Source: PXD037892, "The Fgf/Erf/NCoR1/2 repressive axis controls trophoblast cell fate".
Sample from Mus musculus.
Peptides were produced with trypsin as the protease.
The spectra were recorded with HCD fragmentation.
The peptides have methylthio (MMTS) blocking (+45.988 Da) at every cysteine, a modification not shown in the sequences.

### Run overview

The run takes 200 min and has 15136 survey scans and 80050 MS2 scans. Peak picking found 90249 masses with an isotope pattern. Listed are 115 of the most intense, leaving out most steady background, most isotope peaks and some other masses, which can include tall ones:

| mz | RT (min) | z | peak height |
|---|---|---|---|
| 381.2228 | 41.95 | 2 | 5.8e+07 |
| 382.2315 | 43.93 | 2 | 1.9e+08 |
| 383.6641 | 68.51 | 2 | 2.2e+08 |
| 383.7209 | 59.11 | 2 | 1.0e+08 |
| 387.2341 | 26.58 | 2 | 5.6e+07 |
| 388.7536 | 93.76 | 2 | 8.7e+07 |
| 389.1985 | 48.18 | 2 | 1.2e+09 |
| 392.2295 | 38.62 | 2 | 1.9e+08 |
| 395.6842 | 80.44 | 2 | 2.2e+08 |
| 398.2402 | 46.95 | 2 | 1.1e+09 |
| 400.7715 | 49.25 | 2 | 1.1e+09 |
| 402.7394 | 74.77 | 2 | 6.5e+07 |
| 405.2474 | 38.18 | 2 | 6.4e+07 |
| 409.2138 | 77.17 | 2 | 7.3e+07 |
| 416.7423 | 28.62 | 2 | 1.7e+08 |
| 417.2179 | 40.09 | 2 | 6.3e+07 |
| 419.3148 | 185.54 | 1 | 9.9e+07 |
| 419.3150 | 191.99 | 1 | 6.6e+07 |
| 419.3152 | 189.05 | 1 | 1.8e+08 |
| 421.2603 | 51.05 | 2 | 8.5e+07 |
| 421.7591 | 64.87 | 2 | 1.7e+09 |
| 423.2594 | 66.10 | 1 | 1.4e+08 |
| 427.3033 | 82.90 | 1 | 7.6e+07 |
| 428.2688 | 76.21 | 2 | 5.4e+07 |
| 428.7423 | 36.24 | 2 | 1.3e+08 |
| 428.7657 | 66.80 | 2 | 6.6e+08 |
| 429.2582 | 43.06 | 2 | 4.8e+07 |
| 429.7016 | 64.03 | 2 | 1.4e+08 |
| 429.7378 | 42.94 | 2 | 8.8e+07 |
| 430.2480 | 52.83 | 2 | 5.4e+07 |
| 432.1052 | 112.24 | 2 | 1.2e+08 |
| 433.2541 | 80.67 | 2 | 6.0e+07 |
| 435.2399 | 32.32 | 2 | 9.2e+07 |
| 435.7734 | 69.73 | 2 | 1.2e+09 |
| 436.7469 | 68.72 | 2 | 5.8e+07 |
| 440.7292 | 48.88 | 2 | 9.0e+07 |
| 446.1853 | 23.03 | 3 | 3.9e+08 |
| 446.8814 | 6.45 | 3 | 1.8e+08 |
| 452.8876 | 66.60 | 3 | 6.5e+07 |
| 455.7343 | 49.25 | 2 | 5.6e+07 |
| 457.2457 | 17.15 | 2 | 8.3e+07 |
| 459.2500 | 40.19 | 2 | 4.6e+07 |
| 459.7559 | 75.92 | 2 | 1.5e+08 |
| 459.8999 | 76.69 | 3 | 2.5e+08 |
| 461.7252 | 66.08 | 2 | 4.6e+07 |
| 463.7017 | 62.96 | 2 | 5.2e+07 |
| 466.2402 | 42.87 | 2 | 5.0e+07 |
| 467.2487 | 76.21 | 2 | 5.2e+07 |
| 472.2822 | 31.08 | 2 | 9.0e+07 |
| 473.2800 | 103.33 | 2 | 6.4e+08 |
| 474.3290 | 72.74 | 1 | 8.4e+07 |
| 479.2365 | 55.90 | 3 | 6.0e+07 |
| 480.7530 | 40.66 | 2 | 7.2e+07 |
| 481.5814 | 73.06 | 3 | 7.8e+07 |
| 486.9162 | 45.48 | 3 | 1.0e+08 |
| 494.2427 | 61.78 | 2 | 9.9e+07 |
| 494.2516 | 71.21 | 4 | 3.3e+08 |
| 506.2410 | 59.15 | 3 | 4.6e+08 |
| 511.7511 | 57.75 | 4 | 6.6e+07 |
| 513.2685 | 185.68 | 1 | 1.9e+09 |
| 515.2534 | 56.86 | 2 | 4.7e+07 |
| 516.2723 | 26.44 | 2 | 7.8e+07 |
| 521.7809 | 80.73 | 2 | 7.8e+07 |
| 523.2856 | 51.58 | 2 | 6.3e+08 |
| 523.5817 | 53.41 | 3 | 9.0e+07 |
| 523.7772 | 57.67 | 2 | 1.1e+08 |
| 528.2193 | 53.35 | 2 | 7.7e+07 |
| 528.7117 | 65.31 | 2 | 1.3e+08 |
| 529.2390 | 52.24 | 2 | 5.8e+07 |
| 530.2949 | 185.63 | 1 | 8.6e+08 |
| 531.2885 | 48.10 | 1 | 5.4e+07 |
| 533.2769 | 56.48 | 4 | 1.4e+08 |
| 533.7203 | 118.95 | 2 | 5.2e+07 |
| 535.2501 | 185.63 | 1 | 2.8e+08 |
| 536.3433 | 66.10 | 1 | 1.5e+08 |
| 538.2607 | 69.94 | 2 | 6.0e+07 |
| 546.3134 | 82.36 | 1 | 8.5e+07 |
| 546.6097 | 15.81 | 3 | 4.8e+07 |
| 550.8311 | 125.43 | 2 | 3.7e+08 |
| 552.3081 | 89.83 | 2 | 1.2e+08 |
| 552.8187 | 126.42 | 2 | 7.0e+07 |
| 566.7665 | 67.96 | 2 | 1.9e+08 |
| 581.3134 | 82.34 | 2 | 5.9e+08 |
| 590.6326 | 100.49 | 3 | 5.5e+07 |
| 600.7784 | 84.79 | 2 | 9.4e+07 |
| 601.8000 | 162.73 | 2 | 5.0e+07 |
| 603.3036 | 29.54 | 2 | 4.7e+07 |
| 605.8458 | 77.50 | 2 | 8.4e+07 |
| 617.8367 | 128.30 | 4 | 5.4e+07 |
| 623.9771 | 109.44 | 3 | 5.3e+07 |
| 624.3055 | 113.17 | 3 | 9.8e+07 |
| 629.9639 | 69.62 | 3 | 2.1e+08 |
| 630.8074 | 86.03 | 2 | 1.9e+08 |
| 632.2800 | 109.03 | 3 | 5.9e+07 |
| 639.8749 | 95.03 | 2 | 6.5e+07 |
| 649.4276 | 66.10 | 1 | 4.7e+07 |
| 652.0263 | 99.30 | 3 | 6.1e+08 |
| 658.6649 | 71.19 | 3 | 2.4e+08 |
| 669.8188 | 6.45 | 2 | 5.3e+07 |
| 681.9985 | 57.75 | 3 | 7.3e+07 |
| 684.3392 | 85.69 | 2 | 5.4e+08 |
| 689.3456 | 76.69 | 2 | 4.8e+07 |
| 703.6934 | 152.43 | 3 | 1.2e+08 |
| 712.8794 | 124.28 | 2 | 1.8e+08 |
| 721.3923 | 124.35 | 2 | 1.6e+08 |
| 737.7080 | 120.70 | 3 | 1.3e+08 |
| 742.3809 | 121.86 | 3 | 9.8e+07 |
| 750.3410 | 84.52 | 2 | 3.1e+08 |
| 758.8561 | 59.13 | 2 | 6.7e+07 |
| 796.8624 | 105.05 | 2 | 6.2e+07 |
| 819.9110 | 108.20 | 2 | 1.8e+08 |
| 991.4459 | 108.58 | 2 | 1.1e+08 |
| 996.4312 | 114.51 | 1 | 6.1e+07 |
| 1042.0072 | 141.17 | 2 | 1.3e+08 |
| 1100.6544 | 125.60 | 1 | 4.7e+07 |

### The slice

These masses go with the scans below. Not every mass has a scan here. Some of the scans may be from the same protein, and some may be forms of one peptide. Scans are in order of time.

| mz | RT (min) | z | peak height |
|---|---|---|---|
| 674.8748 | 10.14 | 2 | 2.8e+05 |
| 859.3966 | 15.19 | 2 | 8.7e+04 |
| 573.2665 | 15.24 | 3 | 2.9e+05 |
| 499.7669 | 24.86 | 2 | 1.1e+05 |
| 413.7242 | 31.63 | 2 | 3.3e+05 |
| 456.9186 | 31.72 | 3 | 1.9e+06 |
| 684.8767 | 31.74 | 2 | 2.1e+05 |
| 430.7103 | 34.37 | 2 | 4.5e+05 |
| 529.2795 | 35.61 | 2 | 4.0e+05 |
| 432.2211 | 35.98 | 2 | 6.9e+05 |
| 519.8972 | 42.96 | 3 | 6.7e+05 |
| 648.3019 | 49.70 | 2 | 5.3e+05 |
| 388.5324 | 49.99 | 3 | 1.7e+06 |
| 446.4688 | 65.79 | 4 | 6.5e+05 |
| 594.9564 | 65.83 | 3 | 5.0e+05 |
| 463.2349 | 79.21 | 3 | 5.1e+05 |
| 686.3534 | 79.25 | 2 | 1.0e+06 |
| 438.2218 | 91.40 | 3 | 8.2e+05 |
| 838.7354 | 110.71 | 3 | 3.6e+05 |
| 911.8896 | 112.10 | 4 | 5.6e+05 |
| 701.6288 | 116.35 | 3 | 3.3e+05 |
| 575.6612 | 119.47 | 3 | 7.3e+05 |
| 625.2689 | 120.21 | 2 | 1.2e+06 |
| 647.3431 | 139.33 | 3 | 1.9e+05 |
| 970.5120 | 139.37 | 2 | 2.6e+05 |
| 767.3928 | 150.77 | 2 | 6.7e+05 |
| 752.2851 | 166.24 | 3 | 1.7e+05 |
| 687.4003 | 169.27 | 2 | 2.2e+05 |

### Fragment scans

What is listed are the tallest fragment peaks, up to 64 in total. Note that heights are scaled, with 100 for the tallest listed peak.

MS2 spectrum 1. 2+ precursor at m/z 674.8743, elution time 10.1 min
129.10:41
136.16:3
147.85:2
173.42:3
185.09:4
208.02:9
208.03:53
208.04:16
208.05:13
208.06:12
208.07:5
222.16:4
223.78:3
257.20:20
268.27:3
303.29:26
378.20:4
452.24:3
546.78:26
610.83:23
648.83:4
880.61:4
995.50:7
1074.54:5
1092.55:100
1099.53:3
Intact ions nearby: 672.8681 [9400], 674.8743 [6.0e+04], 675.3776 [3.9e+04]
Plausible peptides: no confident match

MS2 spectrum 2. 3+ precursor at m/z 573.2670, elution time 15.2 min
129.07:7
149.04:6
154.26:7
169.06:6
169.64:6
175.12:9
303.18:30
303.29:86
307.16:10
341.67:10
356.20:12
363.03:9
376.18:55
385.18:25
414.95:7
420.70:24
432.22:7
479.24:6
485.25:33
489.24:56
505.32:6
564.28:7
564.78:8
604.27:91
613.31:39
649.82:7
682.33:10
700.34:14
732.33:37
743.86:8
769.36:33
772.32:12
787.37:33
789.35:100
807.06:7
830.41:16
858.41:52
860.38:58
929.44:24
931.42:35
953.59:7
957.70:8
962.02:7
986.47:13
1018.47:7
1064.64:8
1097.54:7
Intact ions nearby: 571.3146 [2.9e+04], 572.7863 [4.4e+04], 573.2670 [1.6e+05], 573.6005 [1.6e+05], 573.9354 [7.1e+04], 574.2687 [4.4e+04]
Plausible peptides:
1. RQAEQSSAAGQDGEAGR 99%
Source protein: RNA-binding protein PNO1 (Pno1, Q9CPS7)
Ion assignments:
mz,ion
129.07,int AG
175.12,y1
303.18,y3
307.16,b5(2+)
341.67,b6-18(2+)
356.20,b3
385.18,b7-18(2+)
420.70,b8-18(2+)
432.22,y4
485.25,b4
489.24,y5
604.27,y6
613.31,b5
682.33,b6-18
700.34,b6
732.33,y7
769.36,b7-18
772.32,y8-17
787.37,b7
789.35,y8
830.41,a8
858.41,b8
860.38,y9
929.44,b9
931.42,y10

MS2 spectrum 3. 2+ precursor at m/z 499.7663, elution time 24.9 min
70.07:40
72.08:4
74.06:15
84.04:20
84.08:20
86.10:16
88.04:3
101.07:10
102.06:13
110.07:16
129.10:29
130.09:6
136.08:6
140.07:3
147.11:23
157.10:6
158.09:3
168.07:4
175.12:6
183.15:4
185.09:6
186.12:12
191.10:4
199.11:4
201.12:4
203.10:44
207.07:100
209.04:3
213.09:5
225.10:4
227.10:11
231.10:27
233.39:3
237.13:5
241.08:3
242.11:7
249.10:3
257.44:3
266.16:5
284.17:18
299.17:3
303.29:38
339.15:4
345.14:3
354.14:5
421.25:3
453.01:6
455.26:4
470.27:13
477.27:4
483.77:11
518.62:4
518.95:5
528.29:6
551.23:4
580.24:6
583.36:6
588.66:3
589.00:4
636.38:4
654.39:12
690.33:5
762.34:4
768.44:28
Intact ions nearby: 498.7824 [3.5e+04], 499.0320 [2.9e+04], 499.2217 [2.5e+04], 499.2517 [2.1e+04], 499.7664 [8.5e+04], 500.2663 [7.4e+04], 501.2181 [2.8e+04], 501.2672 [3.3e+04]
Plausible peptides:
1. TENALSVHK 99%
Source protein: Histone-lysine N-methyltransferase, H3 lysine-36 specific (Nsd1, O88491)
Ion assignments:
mz,ion
72.08,immonium V
74.06,a1
84.04,immonium E-18
84.08,immonium K-17
86.10,immonium L/I
102.06,immonium E
110.07,immonium H
129.10,y1-18
130.09,y1-17
147.11,y1
203.10,a2
213.09,b2-18
231.10,b2
266.16,y2-18
284.17,y2
299.17,int NAL
345.14,b3
470.27,y4
583.36,y5
636.38,y6-18
654.39,y6
768.44,y7

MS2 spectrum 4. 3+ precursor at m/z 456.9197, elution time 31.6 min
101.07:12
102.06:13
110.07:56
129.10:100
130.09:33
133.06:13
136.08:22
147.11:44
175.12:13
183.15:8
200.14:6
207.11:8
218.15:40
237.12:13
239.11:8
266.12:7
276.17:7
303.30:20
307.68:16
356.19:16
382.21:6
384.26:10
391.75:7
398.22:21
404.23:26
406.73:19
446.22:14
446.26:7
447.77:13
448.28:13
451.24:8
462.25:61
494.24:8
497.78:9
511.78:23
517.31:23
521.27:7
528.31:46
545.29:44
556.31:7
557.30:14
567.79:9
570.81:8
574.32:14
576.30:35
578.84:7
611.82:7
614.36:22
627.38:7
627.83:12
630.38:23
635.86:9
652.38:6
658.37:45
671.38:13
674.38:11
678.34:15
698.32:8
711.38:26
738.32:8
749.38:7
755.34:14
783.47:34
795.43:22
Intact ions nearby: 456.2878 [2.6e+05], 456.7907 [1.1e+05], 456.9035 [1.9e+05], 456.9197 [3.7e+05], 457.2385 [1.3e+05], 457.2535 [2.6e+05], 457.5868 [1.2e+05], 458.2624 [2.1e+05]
Plausible peptides:
1. RTGMVIHQVEAK 99%
Source protein: Spindlin-1 (Spin1, Q61142)
Ion assignments:
mz,ion
101.07,immonium Q
102.06,immonium E
110.07,immonium H
129.10,y1-18
130.09,y1-17
147.11,y1
200.14,y2-18
218.15,y2
266.12,int HQ
356.19,y6(2+)
398.22,b7(2+)
404.23,y7-17(2+)
446.22,b4
446.26,y4
451.24,parent-17(3+)
462.25,b8(2+)
494.24,int HQVE
511.78,b9(2+)
545.29,b5
557.30,y5-17
567.79,b10-17(2+)
574.32,y5
576.30,b10(2+)
611.82,b11(2+)
630.38,a6
658.37,b6
711.38,y6
795.43,b7
Further peaks fit a co-eluting peptide: KGVVPGGGLK/2 at m/z 456.29, with b4 384.26, y6 528.31, y7 627.38, b8 652.38, y9 783.47

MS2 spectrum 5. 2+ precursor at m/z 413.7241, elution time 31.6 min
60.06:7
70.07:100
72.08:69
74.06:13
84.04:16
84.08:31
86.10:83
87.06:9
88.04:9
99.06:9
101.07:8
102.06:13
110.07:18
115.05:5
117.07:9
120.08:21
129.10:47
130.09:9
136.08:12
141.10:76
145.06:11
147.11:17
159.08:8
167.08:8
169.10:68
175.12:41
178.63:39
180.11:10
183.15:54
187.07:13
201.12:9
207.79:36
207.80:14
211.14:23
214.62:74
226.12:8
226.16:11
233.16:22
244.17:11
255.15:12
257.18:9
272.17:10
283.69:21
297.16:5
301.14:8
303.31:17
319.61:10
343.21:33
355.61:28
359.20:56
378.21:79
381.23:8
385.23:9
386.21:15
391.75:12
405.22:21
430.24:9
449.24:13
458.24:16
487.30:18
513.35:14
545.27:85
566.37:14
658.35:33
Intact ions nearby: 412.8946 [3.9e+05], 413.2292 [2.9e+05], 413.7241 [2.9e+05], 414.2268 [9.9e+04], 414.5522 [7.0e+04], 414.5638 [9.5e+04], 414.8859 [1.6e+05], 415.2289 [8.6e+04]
Plausible peptides:
1. APISDAPR 99%
Source protein: INO80 complex subunit D (Ino80d, Q66JY2)
Ion assignments:
mz,ion
70.07,immonium P
86.10,immonium L/I
88.04,immonium D
141.10,a2
159.08,int DA-28
169.10,b2
175.12,y1
183.15,int PI-28
187.07,int DA
201.12,int IS
211.14,int PI
255.15,y2-17
272.17,y2
343.21,y3
378.21,y7(2+)
458.24,y4
545.27,y5
658.35,y6

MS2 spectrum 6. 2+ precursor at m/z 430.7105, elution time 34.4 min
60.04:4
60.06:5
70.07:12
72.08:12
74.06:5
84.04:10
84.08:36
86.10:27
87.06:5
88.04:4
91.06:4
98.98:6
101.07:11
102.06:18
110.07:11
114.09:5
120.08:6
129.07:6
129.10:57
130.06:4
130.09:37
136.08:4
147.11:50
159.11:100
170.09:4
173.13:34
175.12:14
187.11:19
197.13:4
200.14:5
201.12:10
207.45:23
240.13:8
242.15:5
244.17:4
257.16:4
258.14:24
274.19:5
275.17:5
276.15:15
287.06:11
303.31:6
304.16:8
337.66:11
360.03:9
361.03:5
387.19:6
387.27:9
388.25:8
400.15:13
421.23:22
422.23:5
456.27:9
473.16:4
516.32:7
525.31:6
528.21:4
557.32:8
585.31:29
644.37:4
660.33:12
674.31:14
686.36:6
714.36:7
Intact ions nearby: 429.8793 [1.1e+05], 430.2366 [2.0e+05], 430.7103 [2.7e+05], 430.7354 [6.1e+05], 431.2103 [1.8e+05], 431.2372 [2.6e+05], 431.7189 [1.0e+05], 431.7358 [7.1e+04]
Plausible peptides:
1. SVCHLQK 99%
Source protein: Annexin A2 (Anxa2, P07356)
Ion assignments:
mz,ion
60.04,a1
72.08,immonium V
84.04,immonium Q-17
84.08,immonium K-17
86.10,immonium L/I
101.07,immonium Q
110.07,immonium H
129.10,y1-18
130.09,y1-17
147.11,y1
159.11,a2
187.11,b2
242.15,int LQ
257.16,y2-18
258.14,y2-17
275.17,y2
287.06,int CH
337.66,y5(2+)
387.19,y6(2+)
388.25,y3
400.15,int CHL
473.16,b4
525.31,y4
528.21,int CHLQ
674.31,y5

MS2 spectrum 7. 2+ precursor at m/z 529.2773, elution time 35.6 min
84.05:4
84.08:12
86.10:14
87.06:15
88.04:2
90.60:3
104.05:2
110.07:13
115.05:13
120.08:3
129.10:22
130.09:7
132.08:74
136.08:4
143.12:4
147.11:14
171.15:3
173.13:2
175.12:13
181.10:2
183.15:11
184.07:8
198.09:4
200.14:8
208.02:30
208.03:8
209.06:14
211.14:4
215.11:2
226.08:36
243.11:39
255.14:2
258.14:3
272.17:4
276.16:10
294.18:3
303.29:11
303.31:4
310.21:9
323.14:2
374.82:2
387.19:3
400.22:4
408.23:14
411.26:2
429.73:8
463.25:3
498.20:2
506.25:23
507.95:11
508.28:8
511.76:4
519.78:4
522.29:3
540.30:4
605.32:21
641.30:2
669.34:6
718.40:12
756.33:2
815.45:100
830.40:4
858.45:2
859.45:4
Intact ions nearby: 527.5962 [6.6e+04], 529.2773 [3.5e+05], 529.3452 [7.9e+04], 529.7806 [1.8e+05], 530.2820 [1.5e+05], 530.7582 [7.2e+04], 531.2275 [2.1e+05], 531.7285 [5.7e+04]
Plausible peptides:
1. NQPIVTEEK 99%
Source protein: Histone-lysine N-methyltransferase, H3 lysine-36 specific (Nsd1, O88491)
Ion assignments:
mz,ion
84.05,immonium E-18
84.08,immonium K-17
86.10,immonium L/I
87.06,a1
129.10,y1-18
130.09,y1-17
147.11,y1
183.15,int PI-28
211.14,int PI
215.11,a2
226.08,b2-17
243.11,b2
258.14,y2-18
276.16,y2
310.21,int PIV
323.14,b3-17
387.19,y3-18
408.23,y7(2+)
411.26,int PIVT
463.25,y8-18(2+)
506.25,y4
540.30,int PIVTE
605.32,y5
669.34,int PIVTEE
718.40,y6
815.45,y7

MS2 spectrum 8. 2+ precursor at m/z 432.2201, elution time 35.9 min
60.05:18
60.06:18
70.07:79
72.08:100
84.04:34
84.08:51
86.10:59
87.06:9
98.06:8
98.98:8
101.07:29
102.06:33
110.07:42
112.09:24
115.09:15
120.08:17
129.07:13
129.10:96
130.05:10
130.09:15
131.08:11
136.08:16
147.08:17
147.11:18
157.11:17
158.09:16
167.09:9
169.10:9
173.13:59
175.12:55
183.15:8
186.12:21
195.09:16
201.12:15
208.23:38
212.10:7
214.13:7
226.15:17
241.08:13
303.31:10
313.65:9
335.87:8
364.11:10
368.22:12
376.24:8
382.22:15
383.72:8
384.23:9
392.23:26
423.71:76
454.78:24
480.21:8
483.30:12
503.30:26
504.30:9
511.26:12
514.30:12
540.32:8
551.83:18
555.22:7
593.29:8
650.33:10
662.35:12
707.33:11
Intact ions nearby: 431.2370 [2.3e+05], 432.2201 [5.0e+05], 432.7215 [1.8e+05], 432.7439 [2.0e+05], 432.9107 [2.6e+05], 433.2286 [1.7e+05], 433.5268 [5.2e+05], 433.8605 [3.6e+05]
Plausible peptides:
1. RNIVGCR 99%
Source protein: Spindlin-1 (Spin1, Q61142) (or a close relative)
Ion assignments:
mz,ion
72.08,immonium V
86.10,immonium L/I
87.06,immonium N
112.09,immonium R-17
157.11,y1-18
158.09,y1-17
175.12,y1
364.11,y3-17
384.23,b3
423.71,parent-17(2+)
480.21,y4
483.30,b4
540.32,b5
593.29,y5
707.33,y6

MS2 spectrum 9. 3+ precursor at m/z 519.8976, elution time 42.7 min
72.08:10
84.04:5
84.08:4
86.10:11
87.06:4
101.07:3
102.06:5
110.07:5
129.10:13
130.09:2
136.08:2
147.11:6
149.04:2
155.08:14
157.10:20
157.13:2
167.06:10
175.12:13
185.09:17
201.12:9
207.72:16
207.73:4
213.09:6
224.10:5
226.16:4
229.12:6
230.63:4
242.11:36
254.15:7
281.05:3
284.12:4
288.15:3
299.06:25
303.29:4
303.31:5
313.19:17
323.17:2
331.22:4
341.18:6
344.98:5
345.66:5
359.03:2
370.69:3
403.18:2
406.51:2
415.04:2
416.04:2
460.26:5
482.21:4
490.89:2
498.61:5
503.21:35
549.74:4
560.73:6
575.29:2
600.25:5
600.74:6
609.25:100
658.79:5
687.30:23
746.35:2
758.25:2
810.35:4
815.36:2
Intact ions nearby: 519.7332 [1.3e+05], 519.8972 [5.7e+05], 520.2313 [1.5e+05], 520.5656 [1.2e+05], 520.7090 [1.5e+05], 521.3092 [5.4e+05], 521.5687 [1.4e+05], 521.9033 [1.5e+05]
Plausible peptides:
1. SPGVPDAEDDDERR 99%
Source protein: Retrotransposon-derived protein PEG10 (Peg10, Q7TN75)
Ion assignments:
mz,ion
72.08,immonium V
84.04,immonium E-18
102.06,immonium E
155.08,int PG
157.10,a2
175.12,y1
185.09,b2
213.09,int PD
224.10,b3-18
230.63,y3(2+)
242.11,b3
254.15,int PGV
284.12,int PDA
288.15,y4(2+)
313.19,a4
323.17,b4-18
331.22,y2
341.18,b4
345.66,y5(2+)
403.18,y6(2+)
460.26,y3
490.89,y13(3+)
503.21,y8(2+)
560.73,y9(2+)
575.29,y4
600.25,y10-18(2+)
600.74,y10-17(2+)
609.25,y10(2+)
658.79,y11(2+)
687.30,y12(2+)

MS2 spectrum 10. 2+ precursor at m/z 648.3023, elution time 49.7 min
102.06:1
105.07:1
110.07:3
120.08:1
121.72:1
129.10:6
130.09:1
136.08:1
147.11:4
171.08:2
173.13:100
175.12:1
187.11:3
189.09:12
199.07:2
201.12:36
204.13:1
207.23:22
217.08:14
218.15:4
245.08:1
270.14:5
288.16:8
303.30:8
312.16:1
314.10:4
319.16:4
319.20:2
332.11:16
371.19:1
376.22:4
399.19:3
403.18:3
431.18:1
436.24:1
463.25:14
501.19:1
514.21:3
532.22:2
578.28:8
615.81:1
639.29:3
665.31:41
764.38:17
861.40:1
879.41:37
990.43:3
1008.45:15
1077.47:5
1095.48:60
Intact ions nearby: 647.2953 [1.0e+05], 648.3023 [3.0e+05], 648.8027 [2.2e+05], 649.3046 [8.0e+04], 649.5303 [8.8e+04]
Plausible peptides:
1. SLSEDVSDSGTAK 99%
Source protein: Histone-lysine N-methyltransferase, H3 lysine-36 specific (Nsd1, O88491)
Ion assignments:
mz,ion
102.06,immonium E
129.10,y1-18
130.09,y1-17
147.11,y1
173.13,a2
187.11,int VS
189.09,int SE-28
199.07,int SE-18
201.12,b2
217.08,int SE
218.15,y2
245.08,int ED
270.14,b3-18
288.16,b3
314.10,int SED-18
319.20,y3
332.11,int SED
376.22,y4
399.19,b4-18
431.18,int SEDV
463.25,y5
514.21,b5-18
532.22,b5
578.28,y6
639.29,parent-18(2+)
665.31,y7
764.38,y8
861.40,y9-18
879.41,y9
990.43,y10-18
1008.45,y10
1077.47,y11-18
1095.48,y11

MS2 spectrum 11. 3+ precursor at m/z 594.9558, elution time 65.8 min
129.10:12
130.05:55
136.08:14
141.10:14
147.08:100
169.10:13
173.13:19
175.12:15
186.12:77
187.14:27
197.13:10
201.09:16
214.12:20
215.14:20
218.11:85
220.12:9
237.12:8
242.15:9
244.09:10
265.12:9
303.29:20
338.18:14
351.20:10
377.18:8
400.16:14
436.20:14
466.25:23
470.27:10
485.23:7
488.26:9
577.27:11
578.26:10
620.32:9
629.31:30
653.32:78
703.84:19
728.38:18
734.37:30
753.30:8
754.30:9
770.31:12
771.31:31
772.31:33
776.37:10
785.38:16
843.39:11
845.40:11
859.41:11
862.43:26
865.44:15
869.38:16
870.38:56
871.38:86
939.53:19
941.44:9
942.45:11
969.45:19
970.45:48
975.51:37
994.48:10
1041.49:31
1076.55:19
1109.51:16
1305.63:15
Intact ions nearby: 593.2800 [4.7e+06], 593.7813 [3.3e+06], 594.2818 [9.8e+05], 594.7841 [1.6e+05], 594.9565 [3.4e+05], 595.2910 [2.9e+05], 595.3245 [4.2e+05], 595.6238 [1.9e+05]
Plausible peptides:
1. NVYTPVDEHVYPGHR 99%
Source protein: Retrotransposon-derived protein PEG10 (Peg10, Q7TN75)
Ion assignments:
mz,ion
136.08,immonium Y
175.12,y1
186.12,a2
214.12,b2
377.18,b3
466.25,y4
578.26,int PVDEH
629.31,y5
653.32,y11(2+)
703.84,y12(2+)
728.38,y6
776.37,y13-18(2+)
785.38,y13(2+)
865.44,y7
994.48,y8
1109.51,y9
1305.63,y11

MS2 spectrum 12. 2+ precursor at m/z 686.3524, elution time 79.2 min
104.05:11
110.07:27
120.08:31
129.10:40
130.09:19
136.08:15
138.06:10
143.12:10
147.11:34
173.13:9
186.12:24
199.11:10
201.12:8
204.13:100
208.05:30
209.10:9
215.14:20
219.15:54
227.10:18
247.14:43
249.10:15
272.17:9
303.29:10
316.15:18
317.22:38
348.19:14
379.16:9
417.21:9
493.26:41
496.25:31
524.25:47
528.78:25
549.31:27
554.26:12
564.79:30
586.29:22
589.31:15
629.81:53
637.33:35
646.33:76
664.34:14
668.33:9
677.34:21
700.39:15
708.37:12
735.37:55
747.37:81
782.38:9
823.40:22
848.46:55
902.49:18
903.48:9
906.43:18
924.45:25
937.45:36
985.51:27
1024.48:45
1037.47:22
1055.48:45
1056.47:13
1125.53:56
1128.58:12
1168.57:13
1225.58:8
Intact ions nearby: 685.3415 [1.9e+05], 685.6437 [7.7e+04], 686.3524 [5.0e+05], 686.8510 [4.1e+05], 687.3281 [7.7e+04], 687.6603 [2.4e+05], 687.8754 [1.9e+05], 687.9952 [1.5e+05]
Plausible peptides:
1. ISDAHLADTMIGK 99%
Source protein: Spindlin-1 (Spin1, Q61142)
Ion assignments:
mz,ion
104.05,immonium M
110.07,immonium H
129.10,y1-18
130.09,y1-17
147.11,y1
173.13,a2
186.12,y2-18
201.12,b2
204.13,y2
209.10,int AH
316.15,b3
317.22,y3
493.26,y9(2+)
496.25,a5
524.25,b5
528.78,y10(2+)
549.31,y5
586.29,y11(2+)
629.81,y12(2+)
637.33,b6
646.33,y6-18
664.34,y6
677.34,parent-18(2+)
708.37,b7
735.37,y7
823.40,b8
848.46,y8
906.43,b9-18
924.45,b9
985.51,y9
1037.47,b10-18
1055.48,b10
1168.57,b11
1225.58,b12

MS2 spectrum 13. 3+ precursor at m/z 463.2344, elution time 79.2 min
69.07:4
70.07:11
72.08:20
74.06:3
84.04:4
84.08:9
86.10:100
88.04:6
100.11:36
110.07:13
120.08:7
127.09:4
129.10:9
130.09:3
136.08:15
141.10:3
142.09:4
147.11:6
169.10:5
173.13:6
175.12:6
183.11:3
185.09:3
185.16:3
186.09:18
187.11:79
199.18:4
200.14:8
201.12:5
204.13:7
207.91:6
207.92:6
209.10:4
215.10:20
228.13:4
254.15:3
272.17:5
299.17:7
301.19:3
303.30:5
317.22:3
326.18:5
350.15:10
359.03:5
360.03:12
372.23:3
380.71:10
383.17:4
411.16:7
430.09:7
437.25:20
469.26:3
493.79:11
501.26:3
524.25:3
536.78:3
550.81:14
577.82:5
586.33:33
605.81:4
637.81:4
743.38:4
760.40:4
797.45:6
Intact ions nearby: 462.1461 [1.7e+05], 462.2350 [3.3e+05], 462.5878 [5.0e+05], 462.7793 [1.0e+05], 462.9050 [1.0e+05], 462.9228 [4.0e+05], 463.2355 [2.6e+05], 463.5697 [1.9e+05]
Compared with scan 12, this peptide measures about 15.99 Da heavier. Shared peaks include scan 12's b2, b5, y1, y2 and y3. Shifted by that mass, divided by the ion's charge: that scan's y9(2+) to 501.26, y10(2+) to 536.78, y12(2+) to 637.81.
Plausible peptides:
1. ISDAHLADTM[Oxidation]IGK 99%
Source protein: Spindlin-1 (Spin1, Q61142)
Ion assignments:
mz,ion
74.06,y1(2+)
84.08,immonium K-17
86.10,immonium L/I
88.04,immonium D
110.07,immonium H
129.10,y1-18
130.09,y1-17
147.11,y1
173.13,a2
183.11,b2-18
187.11,y2-17
201.12,b2
204.13,y2
317.22,y3
411.16,int SDAH
469.26,y9-64(2+)
501.26,y9(2+)
524.25,b5
536.78,y10(2+)
605.81,y12-64(2+)
637.81,y12(2+)

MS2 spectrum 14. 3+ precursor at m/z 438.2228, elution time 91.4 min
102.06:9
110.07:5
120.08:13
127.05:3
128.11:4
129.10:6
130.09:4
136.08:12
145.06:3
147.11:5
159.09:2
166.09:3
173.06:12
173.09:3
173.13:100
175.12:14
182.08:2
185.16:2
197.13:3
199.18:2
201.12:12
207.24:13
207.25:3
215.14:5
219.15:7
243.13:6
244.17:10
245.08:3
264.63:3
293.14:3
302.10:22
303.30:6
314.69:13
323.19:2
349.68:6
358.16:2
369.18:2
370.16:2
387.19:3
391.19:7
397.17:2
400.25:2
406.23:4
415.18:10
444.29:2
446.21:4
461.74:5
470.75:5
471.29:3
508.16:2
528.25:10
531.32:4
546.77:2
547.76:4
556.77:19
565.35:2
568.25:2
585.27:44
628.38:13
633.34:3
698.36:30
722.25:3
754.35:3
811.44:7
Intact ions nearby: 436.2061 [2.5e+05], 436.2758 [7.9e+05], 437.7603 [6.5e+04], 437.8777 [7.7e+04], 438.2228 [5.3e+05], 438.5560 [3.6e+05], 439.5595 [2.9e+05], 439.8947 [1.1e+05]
Plausible peptides:
1. SLGDELLGHTDR 99%
Source protein: G patch domain-containing protein 4 (Gpatch4, Q3TFK5)
Ion assignments:
mz,ion
102.06,immonium E
110.07,immonium H
145.06,int GD-28
173.06,int GD
173.13,a2
175.12,y1
201.12,b2
215.14,int EL-28
243.13,int EL
245.08,int DE
264.63,y4(2+)
293.14,y5(2+)
302.10,int GDE
349.68,y6(2+)
358.16,int DEL
391.19,y3
406.23,y7(2+)
415.18,int LGDE
470.75,y8(2+)
528.25,y4
547.76,y10-18(2+)
556.77,y10(2+)
568.25,y5-17
585.27,y5
698.36,y6
811.44,y7

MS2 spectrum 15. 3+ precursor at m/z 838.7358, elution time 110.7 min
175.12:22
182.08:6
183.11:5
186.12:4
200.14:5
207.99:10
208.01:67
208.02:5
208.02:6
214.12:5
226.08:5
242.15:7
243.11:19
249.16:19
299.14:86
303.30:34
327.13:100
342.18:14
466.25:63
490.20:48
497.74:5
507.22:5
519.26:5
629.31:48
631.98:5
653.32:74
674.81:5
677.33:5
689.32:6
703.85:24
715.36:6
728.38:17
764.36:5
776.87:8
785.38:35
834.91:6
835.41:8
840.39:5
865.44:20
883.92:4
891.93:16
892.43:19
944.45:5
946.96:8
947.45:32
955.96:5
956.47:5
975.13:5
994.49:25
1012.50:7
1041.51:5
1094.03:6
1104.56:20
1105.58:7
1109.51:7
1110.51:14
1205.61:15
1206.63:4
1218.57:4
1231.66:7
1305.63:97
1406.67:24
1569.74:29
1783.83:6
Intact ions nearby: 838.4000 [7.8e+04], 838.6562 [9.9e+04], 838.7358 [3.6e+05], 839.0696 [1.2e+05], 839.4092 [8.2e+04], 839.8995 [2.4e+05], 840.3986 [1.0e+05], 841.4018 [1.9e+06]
Plausible peptides:
1. YYYIQNVYTPVDEHVYPGHR as its M+1 isotope 99%
Source protein: Retrotransposon-derived protein PEG10 (Peg10, Q7TN75)
Ion assignments:
mz,ion
175.12,y1
186.12,int NV-28
214.12,int NV
242.15,int IQ
243.11,int QN
299.14,a2
327.13,b2
342.18,int QNV
466.25,y4
490.20,b3
497.74,y8(2+)
519.26,int YIQN
629.31,y5
653.32,y11(2+)
677.33,int PVDEHV
703.85,y12(2+)
728.38,y6
785.38,y13(2+)
834.91,y14(2+)
835.41,y14(2+) M+1
865.44,y7
891.93,y15(2+)
892.43,y15(2+) M+1
944.45,b7
946.96,y16-18(2+)
947.45,y16-17(2+)
955.96,y16(2+)
994.49,y8
1012.50,y17(2+)
1094.03,y18(2+)
1109.51,y9
1110.51,y9 M+1
1406.67,y12
1569.74,y13

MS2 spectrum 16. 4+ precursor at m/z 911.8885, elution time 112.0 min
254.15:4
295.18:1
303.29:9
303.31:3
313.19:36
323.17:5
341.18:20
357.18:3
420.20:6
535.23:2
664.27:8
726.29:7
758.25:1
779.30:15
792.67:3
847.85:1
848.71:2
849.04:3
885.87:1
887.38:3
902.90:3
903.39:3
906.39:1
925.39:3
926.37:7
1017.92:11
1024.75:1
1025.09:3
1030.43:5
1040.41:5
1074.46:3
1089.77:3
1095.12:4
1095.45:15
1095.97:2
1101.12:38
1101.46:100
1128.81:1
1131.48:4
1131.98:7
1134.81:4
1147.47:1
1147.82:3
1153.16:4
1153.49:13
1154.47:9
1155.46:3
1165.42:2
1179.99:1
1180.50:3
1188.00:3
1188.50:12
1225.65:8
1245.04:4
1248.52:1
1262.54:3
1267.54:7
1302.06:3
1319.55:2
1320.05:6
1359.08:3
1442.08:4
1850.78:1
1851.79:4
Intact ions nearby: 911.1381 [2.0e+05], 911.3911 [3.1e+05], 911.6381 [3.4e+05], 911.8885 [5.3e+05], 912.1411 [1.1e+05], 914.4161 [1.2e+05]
Plausible peptides:
1. SPGVPDAEDDDERRHDELPEDINNFDEDMNR as its M+3 isotope 85%
2. SPGVPDAEDDDERRHDELPEDIN[Deamidated]NFDEDMNR as its M+2 isotope 5%
The extra dalton could be deamidation or an isotope peak.
Source protein: Retrotransposon-derived protein PEG10 (Peg10, Q7TN75)
Ion assignments (first sequence):
mz,ion
254.15,int PGV
313.19,a4
323.17,b4-18
341.18,b4
420.20,y3
535.23,y4
664.27,y5
779.30,y6
848.71,y20(3+)
849.04,y20(3+) M+1
887.38,b16-18(2+)
925.39,y22(3+)
926.37,y7
1030.43,y25(3+)
1040.41,y8
1101.12,y27(3+)
1101.46,y27(3+) M+1
1153.16,y29(3+)
1153.49,y29(3+) M+1
1188.00,b21(2+)
1188.50,b21(2+) M+1
1267.54,y10
1850.78,y15
1851.79,y15 M+1

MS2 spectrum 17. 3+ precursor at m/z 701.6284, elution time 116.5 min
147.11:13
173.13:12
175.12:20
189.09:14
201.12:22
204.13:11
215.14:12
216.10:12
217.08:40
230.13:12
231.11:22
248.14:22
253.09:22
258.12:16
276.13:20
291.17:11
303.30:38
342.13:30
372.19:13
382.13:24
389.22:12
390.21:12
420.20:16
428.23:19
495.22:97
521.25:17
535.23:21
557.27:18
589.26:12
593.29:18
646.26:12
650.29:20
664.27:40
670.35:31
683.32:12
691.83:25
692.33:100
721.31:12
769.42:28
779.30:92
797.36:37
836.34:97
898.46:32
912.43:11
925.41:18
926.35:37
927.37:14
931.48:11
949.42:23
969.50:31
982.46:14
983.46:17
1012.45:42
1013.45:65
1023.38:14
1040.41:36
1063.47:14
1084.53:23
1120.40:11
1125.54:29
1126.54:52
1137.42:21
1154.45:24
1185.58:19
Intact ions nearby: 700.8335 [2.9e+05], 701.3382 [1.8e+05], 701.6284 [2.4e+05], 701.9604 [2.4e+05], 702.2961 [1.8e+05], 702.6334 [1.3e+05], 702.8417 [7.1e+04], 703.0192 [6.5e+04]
Plausible peptides:
1. HDELPEDINNFDEDMNR 99%
Source protein: Retrotransposon-derived protein PEG10 (Peg10, Q7TN75)
Ion assignments:
mz,ion
175.12,y1
253.09,b2
342.13,int PED
382.13,b3
420.20,y3
495.22,b4
535.23,y4
589.26,b10(2+)
646.26,y5-18
664.27,y5
721.31,b6
779.30,y6
836.34,b7
949.42,b8
1023.38,y8-17
1040.41,y8
1063.47,b9
1137.42,y9-17
1154.45,y9
Further peaks fit a co-eluting peptide: QFLSQFEMQSR/2 at m/z 700.83, with b2 276.13, b3 389.22, y3 390.21, y4 521.25, y5 650.29, y6 797.36, y7 925.41, y8 1012.45, y9 1125.54

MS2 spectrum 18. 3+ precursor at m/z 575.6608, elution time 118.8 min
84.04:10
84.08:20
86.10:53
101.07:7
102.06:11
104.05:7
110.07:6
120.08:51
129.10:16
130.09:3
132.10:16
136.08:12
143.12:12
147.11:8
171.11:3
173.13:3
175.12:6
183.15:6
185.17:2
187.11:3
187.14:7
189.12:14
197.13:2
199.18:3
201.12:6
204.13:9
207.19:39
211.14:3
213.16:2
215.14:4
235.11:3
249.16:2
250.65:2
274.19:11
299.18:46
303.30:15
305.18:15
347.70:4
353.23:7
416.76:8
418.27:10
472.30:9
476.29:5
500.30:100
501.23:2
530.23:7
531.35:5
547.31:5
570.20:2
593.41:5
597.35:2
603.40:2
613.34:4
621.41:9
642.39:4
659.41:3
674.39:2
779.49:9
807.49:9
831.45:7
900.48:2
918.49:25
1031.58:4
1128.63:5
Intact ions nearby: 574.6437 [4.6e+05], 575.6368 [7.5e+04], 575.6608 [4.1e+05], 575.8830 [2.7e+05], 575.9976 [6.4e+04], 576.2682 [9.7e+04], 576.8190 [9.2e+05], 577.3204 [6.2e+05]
Plausible peptides:
1. RPVFPPLSGDQLLTGK 99%
Source protein: RNA-binding protein PNO1 (Pno1, Q9CPS7)
Ion assignments:
mz,ion
84.04,immonium Q-17
84.08,immonium K-17
86.10,immonium L/I
101.07,immonium Q
120.08,immonium F
129.10,y1-18
130.09,y1-17
147.11,y1
183.15,int PL-28
187.11,y2-17
187.14,int LT-28
197.13,int PV
201.12,y4-17(2+)
204.13,y2
211.14,int PL
215.14,int LT
250.65,b4(2+)
299.18,b5(2+)
305.18,y3
347.70,b6(2+)
353.23,b3
418.27,y4
472.30,a4
500.30,b4
531.35,y5
597.35,b5
613.34,y12(2+)
642.39,y6-17
659.41,y6
779.49,a7
807.49,b7
831.45,y8
900.48,y9-18
918.49,y9
1031.58,y10
1128.63,y11

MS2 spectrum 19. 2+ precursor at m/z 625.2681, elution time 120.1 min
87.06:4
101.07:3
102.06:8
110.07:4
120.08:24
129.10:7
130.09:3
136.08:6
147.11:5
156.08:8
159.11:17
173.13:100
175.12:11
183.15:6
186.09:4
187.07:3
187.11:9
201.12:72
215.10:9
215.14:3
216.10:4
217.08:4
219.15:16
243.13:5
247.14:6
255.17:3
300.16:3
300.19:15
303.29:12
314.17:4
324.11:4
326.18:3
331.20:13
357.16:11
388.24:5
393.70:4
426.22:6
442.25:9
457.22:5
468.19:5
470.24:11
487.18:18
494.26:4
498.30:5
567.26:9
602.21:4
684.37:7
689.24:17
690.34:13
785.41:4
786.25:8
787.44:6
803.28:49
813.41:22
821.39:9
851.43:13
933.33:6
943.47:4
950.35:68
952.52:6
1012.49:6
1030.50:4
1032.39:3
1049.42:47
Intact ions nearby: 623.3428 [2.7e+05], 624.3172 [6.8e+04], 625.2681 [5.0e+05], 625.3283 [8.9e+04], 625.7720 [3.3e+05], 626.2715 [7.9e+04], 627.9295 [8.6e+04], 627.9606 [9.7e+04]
Plausible peptides:
1. SIVFNSDYCR 99%
Source protein: Retrotransposon-derived protein PEG10 (Peg10, Q7TN75)
Ion assignments:
mz,ion
87.06,immonium N
120.08,immonium F
136.08,immonium Y
173.13,a2
175.12,y1
201.12,b2
219.15,int VF-28
247.14,int VF
300.19,b3
324.11,y2
487.18,y3
602.21,y4
689.24,y5
786.25,y6-17
803.28,y6
933.33,y7-17
950.35,y7
1032.39,y8-17
1049.42,y8
Further peaks fit a co-eluting peptide: ADIEMPFDPSK/2 at m/z 625.30, with y1 147.11, b2 187.07, b3 300.16, y3 331.20, y6 690.34, y7 821.39

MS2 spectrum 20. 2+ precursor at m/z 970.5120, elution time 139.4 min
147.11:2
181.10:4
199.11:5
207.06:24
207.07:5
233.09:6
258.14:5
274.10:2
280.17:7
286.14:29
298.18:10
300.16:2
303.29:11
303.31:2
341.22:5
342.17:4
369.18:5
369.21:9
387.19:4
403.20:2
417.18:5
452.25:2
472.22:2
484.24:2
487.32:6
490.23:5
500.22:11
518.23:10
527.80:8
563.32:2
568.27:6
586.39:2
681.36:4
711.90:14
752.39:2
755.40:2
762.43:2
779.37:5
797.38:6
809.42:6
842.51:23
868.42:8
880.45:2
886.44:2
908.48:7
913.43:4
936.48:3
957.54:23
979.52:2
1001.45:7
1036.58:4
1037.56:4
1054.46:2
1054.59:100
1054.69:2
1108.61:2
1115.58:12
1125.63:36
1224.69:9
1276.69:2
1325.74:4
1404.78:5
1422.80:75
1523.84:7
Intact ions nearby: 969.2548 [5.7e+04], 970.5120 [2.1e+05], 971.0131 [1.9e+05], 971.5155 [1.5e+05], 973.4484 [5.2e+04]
Plausible peptides:
1. DGLMTPTVAPN[Deamidated]GAQVLQVK 98%
Source protein: Retrotransposon-derived protein PEG10 (Peg10, Q7TN75)
Ion assignments:
mz,ion
147.11,y1
181.10,int TP-18
199.11,int TP
233.09,int MT
258.14,a3
280.17,int PTV-18
286.14,b3
298.18,int PTV
300.16,int TPT
341.22,int QVL
369.21,int PTVA
403.20,int GLMT
417.18,b4
487.32,y4
490.23,a5
500.22,b5-18
518.23,b5
527.80,y10(2+)
563.32,y11(2+)
568.27,int PN[Deamidated]GAQV
586.39,y5
711.90,y14(2+)
762.43,y15(2+)
797.38,b8-18
842.51,y8
868.42,b9-18
886.44,b9
957.54,y9
1037.56,y10-17
1054.59,y10
1125.63,y11
1224.69,y12
1325.74,y13
1404.78,y14-18
1422.80,y14
1523.84,y15

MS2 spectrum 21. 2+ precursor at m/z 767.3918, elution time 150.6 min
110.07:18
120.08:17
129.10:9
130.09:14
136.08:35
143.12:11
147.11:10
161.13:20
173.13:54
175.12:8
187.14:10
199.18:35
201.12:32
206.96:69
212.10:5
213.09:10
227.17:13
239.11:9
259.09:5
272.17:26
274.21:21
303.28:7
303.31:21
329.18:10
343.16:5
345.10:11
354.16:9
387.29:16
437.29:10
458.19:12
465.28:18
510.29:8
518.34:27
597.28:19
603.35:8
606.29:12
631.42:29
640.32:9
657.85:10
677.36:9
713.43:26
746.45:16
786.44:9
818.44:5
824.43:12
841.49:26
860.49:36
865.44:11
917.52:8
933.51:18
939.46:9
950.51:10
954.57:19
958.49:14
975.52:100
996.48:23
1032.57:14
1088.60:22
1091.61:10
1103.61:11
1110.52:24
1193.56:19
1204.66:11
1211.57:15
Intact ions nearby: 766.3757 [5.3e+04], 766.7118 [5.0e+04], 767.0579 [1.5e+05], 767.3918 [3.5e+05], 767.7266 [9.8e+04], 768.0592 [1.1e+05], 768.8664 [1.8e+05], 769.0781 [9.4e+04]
Plausible peptides:
1. SLCTELQGTVAIPR 90%
Source protein: Mannose-binding protein A (Mbl1, P39039)
Ion assignments:
mz,ion
173.13,a2
175.12,y1
201.12,b2
272.17,y2
713.43,y7
841.49,y8
954.57,y9

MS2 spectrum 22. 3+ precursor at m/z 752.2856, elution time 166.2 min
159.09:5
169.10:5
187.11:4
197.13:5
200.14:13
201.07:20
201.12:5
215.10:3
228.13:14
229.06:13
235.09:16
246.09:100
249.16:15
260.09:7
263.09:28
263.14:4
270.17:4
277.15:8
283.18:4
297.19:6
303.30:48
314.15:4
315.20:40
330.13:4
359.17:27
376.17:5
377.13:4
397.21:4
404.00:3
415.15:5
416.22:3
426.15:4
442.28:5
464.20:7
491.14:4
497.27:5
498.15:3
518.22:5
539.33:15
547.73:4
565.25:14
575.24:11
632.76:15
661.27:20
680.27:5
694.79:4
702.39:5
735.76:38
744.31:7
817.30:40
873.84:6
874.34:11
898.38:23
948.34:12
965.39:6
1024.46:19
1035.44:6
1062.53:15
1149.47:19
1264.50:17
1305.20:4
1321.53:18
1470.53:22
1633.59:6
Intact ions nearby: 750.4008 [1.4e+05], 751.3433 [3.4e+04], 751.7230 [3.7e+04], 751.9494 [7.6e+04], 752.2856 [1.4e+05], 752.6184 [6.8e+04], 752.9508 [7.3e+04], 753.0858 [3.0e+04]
Plausible peptides:
1. MNLCLYCGN[Deamidated]GGHFADTCPAK as its M+1 isotope 90%
Source protein: Retrotransposon-derived protein PEG10 (Peg10, Q7TN75)
Ion assignments:
mz,ion
169.10,int PA
200.14,y2-18
201.12,y2-17
228.13,int NL
229.06,b2-17
235.09,int LC-28
246.09,b2
249.16,int LY-28
263.09,int LC
277.15,int LY
297.19,y3-18
315.20,y3
359.17,b3
376.17,int LCL
377.13,int NLC
426.15,int CLY
464.20,y4
491.14,b4-17
518.22,y9(2+)
565.25,y5
575.24,y11(2+)
632.76,y12(2+)
661.27,y13(2+)
680.27,y6
735.76,y14(2+)
817.30,y15(2+)
873.84,y16(2+)
874.34,y16(2+) M+1
898.38,y8
948.34,y17(2+)
1035.44,y9
1149.47,y11
1264.50,y12
1321.53,y13
1470.53,y14
1633.59,y15

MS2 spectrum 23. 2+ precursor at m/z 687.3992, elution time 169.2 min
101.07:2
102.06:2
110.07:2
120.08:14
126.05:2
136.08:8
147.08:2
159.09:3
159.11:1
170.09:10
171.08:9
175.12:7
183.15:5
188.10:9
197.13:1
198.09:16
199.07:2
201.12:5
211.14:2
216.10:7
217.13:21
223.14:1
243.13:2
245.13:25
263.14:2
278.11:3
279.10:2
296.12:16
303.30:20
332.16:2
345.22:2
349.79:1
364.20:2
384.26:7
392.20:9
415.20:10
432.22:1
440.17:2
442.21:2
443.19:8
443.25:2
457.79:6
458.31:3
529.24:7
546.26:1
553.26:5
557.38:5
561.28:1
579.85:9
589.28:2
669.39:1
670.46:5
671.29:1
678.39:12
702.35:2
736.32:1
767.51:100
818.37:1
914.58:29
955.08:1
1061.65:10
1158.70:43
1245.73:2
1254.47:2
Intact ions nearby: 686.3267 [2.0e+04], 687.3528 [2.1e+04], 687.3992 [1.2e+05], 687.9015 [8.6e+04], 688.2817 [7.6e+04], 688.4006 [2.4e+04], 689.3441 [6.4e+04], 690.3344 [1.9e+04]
Plausible peptides:
1. QSPFFPIVLGIR 99%
Source protein: Retrotransposon-derived protein PEG10 (Peg10, Q7TN75)
Ion assignments:
mz,ion
101.07,a1
120.08,immonium F
175.12,y1
183.15,int PI-28
188.10,a2
198.09,b2-18
199.07,b2-17
211.14,int PI
216.10,b2
217.13,int PF-28
245.13,int PF
296.12,b3-17
332.16,int SPF
345.22,y3
384.26,y7(2+)
392.20,int PFF
442.21,b4-18
443.19,b4-17
457.79,y8(2+)
458.31,y4
557.38,y5
579.85,y10(2+)
589.28,b5-18
670.46,y6
678.39,parent-18(2+)
767.51,y7
914.58,y8
1061.65,y9
1158.70,y10
1245.73,y11

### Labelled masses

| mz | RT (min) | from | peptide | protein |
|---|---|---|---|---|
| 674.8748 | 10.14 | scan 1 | unknown | - |
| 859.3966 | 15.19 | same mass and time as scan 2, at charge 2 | RQAEQSSAAGQDGEAGR | Pno1 |
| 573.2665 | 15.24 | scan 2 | RQAEQSSAAGQDGEAGR | Pno1 |
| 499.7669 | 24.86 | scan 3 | TENALSVHK | Nsd1 |
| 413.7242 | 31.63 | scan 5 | APISDAPR | Ino80d |
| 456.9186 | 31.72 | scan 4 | RTGMVIHQVEAK | Spin1 |
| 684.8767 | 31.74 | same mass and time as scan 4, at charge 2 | RTGMVIHQVEAK | Spin1 |
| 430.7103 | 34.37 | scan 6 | SVCHLQK | Anxa2 |
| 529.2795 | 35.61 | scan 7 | NQPIVTEEK | Nsd1 |
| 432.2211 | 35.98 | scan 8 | RNIVGCR | Spin1 (or a close relative) |
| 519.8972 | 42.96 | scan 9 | SPGVPDAEDDDERR | Peg10 |
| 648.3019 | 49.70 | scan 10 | SLSEDVSDSGTAK | Nsd1 |
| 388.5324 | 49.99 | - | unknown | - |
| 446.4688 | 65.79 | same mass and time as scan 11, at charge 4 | NVYTPVDEHVYPGHR | Peg10 |
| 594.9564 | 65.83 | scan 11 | NVYTPVDEHVYPGHR | Peg10 |
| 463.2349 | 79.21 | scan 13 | ISDAHLADTM[Oxidation]IGK | Spin1 |
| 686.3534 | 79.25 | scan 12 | ISDAHLADTMIGK | Spin1 |
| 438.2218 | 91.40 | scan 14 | SLGDELLGHTDR | Gpatch4 |
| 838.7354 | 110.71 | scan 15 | YYYIQNVYTPVDEHVYPGHR as its M+1 isotope | Peg10 |
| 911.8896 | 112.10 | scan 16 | SPGVPDAEDDDERRHDELPEDINNFDEDMNR as its M+3 isotope | Peg10 |
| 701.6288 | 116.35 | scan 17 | HDELPEDINNFDEDMNR | Peg10 |
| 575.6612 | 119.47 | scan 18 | RPVFPPLSGDQLLTGK | Pno1 |
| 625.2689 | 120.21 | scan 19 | SIVFNSDYCR | Peg10 |
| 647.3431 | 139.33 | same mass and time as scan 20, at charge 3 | DGLMTPTVAPN[Deamidated]GAQVLQVK | Peg10 |
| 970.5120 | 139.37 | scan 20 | DGLMTPTVAPN[Deamidated]GAQVLQVK | Peg10 |
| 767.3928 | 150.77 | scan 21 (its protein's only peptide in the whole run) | SLCTELQGTVAIPR | Mbl1 (rests on one peptide) |
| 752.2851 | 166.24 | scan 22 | MNLCLYCGN[Deamidated]GGHFADTCPAK as its M+1 isotope | Peg10 |
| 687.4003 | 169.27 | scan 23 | QSPFFPIVLGIR | Peg10 |

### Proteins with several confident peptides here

- Scans 2 and 18: 2 peptides of RNA-binding protein PNO1 (Pno1, Q9CPS7). These scans cover residues 26-42 and 53-68 of its 248 residues.
- Scans 3, 7 and 10: 3 peptides of Histone-lysine N-methyltransferase, H3 lysine-36 specific (Nsd1, O88491). These scans cover residues 569-577, 767-779 and 1985-1993 of its 2588 residues.
- Scans 4, 8, 12 and 13: 3 peptides of Spindlin-1 (Spin1, Q61142). These scans cover residues 51-57, 123-135 and 228-239 of its 262 residues. 1 of the peptides could also come from a close relative.
- Scans 9, 11, 15, 16, 17, 19, 20, 22 and 23: 9 peptides of Retrotransposon-derived protein PEG10 (Peg10, Q7TN75). These scans cover residues 30-60, 343-362, 487-498, 513-522, 754-773 and 814-832 of its 958 residues.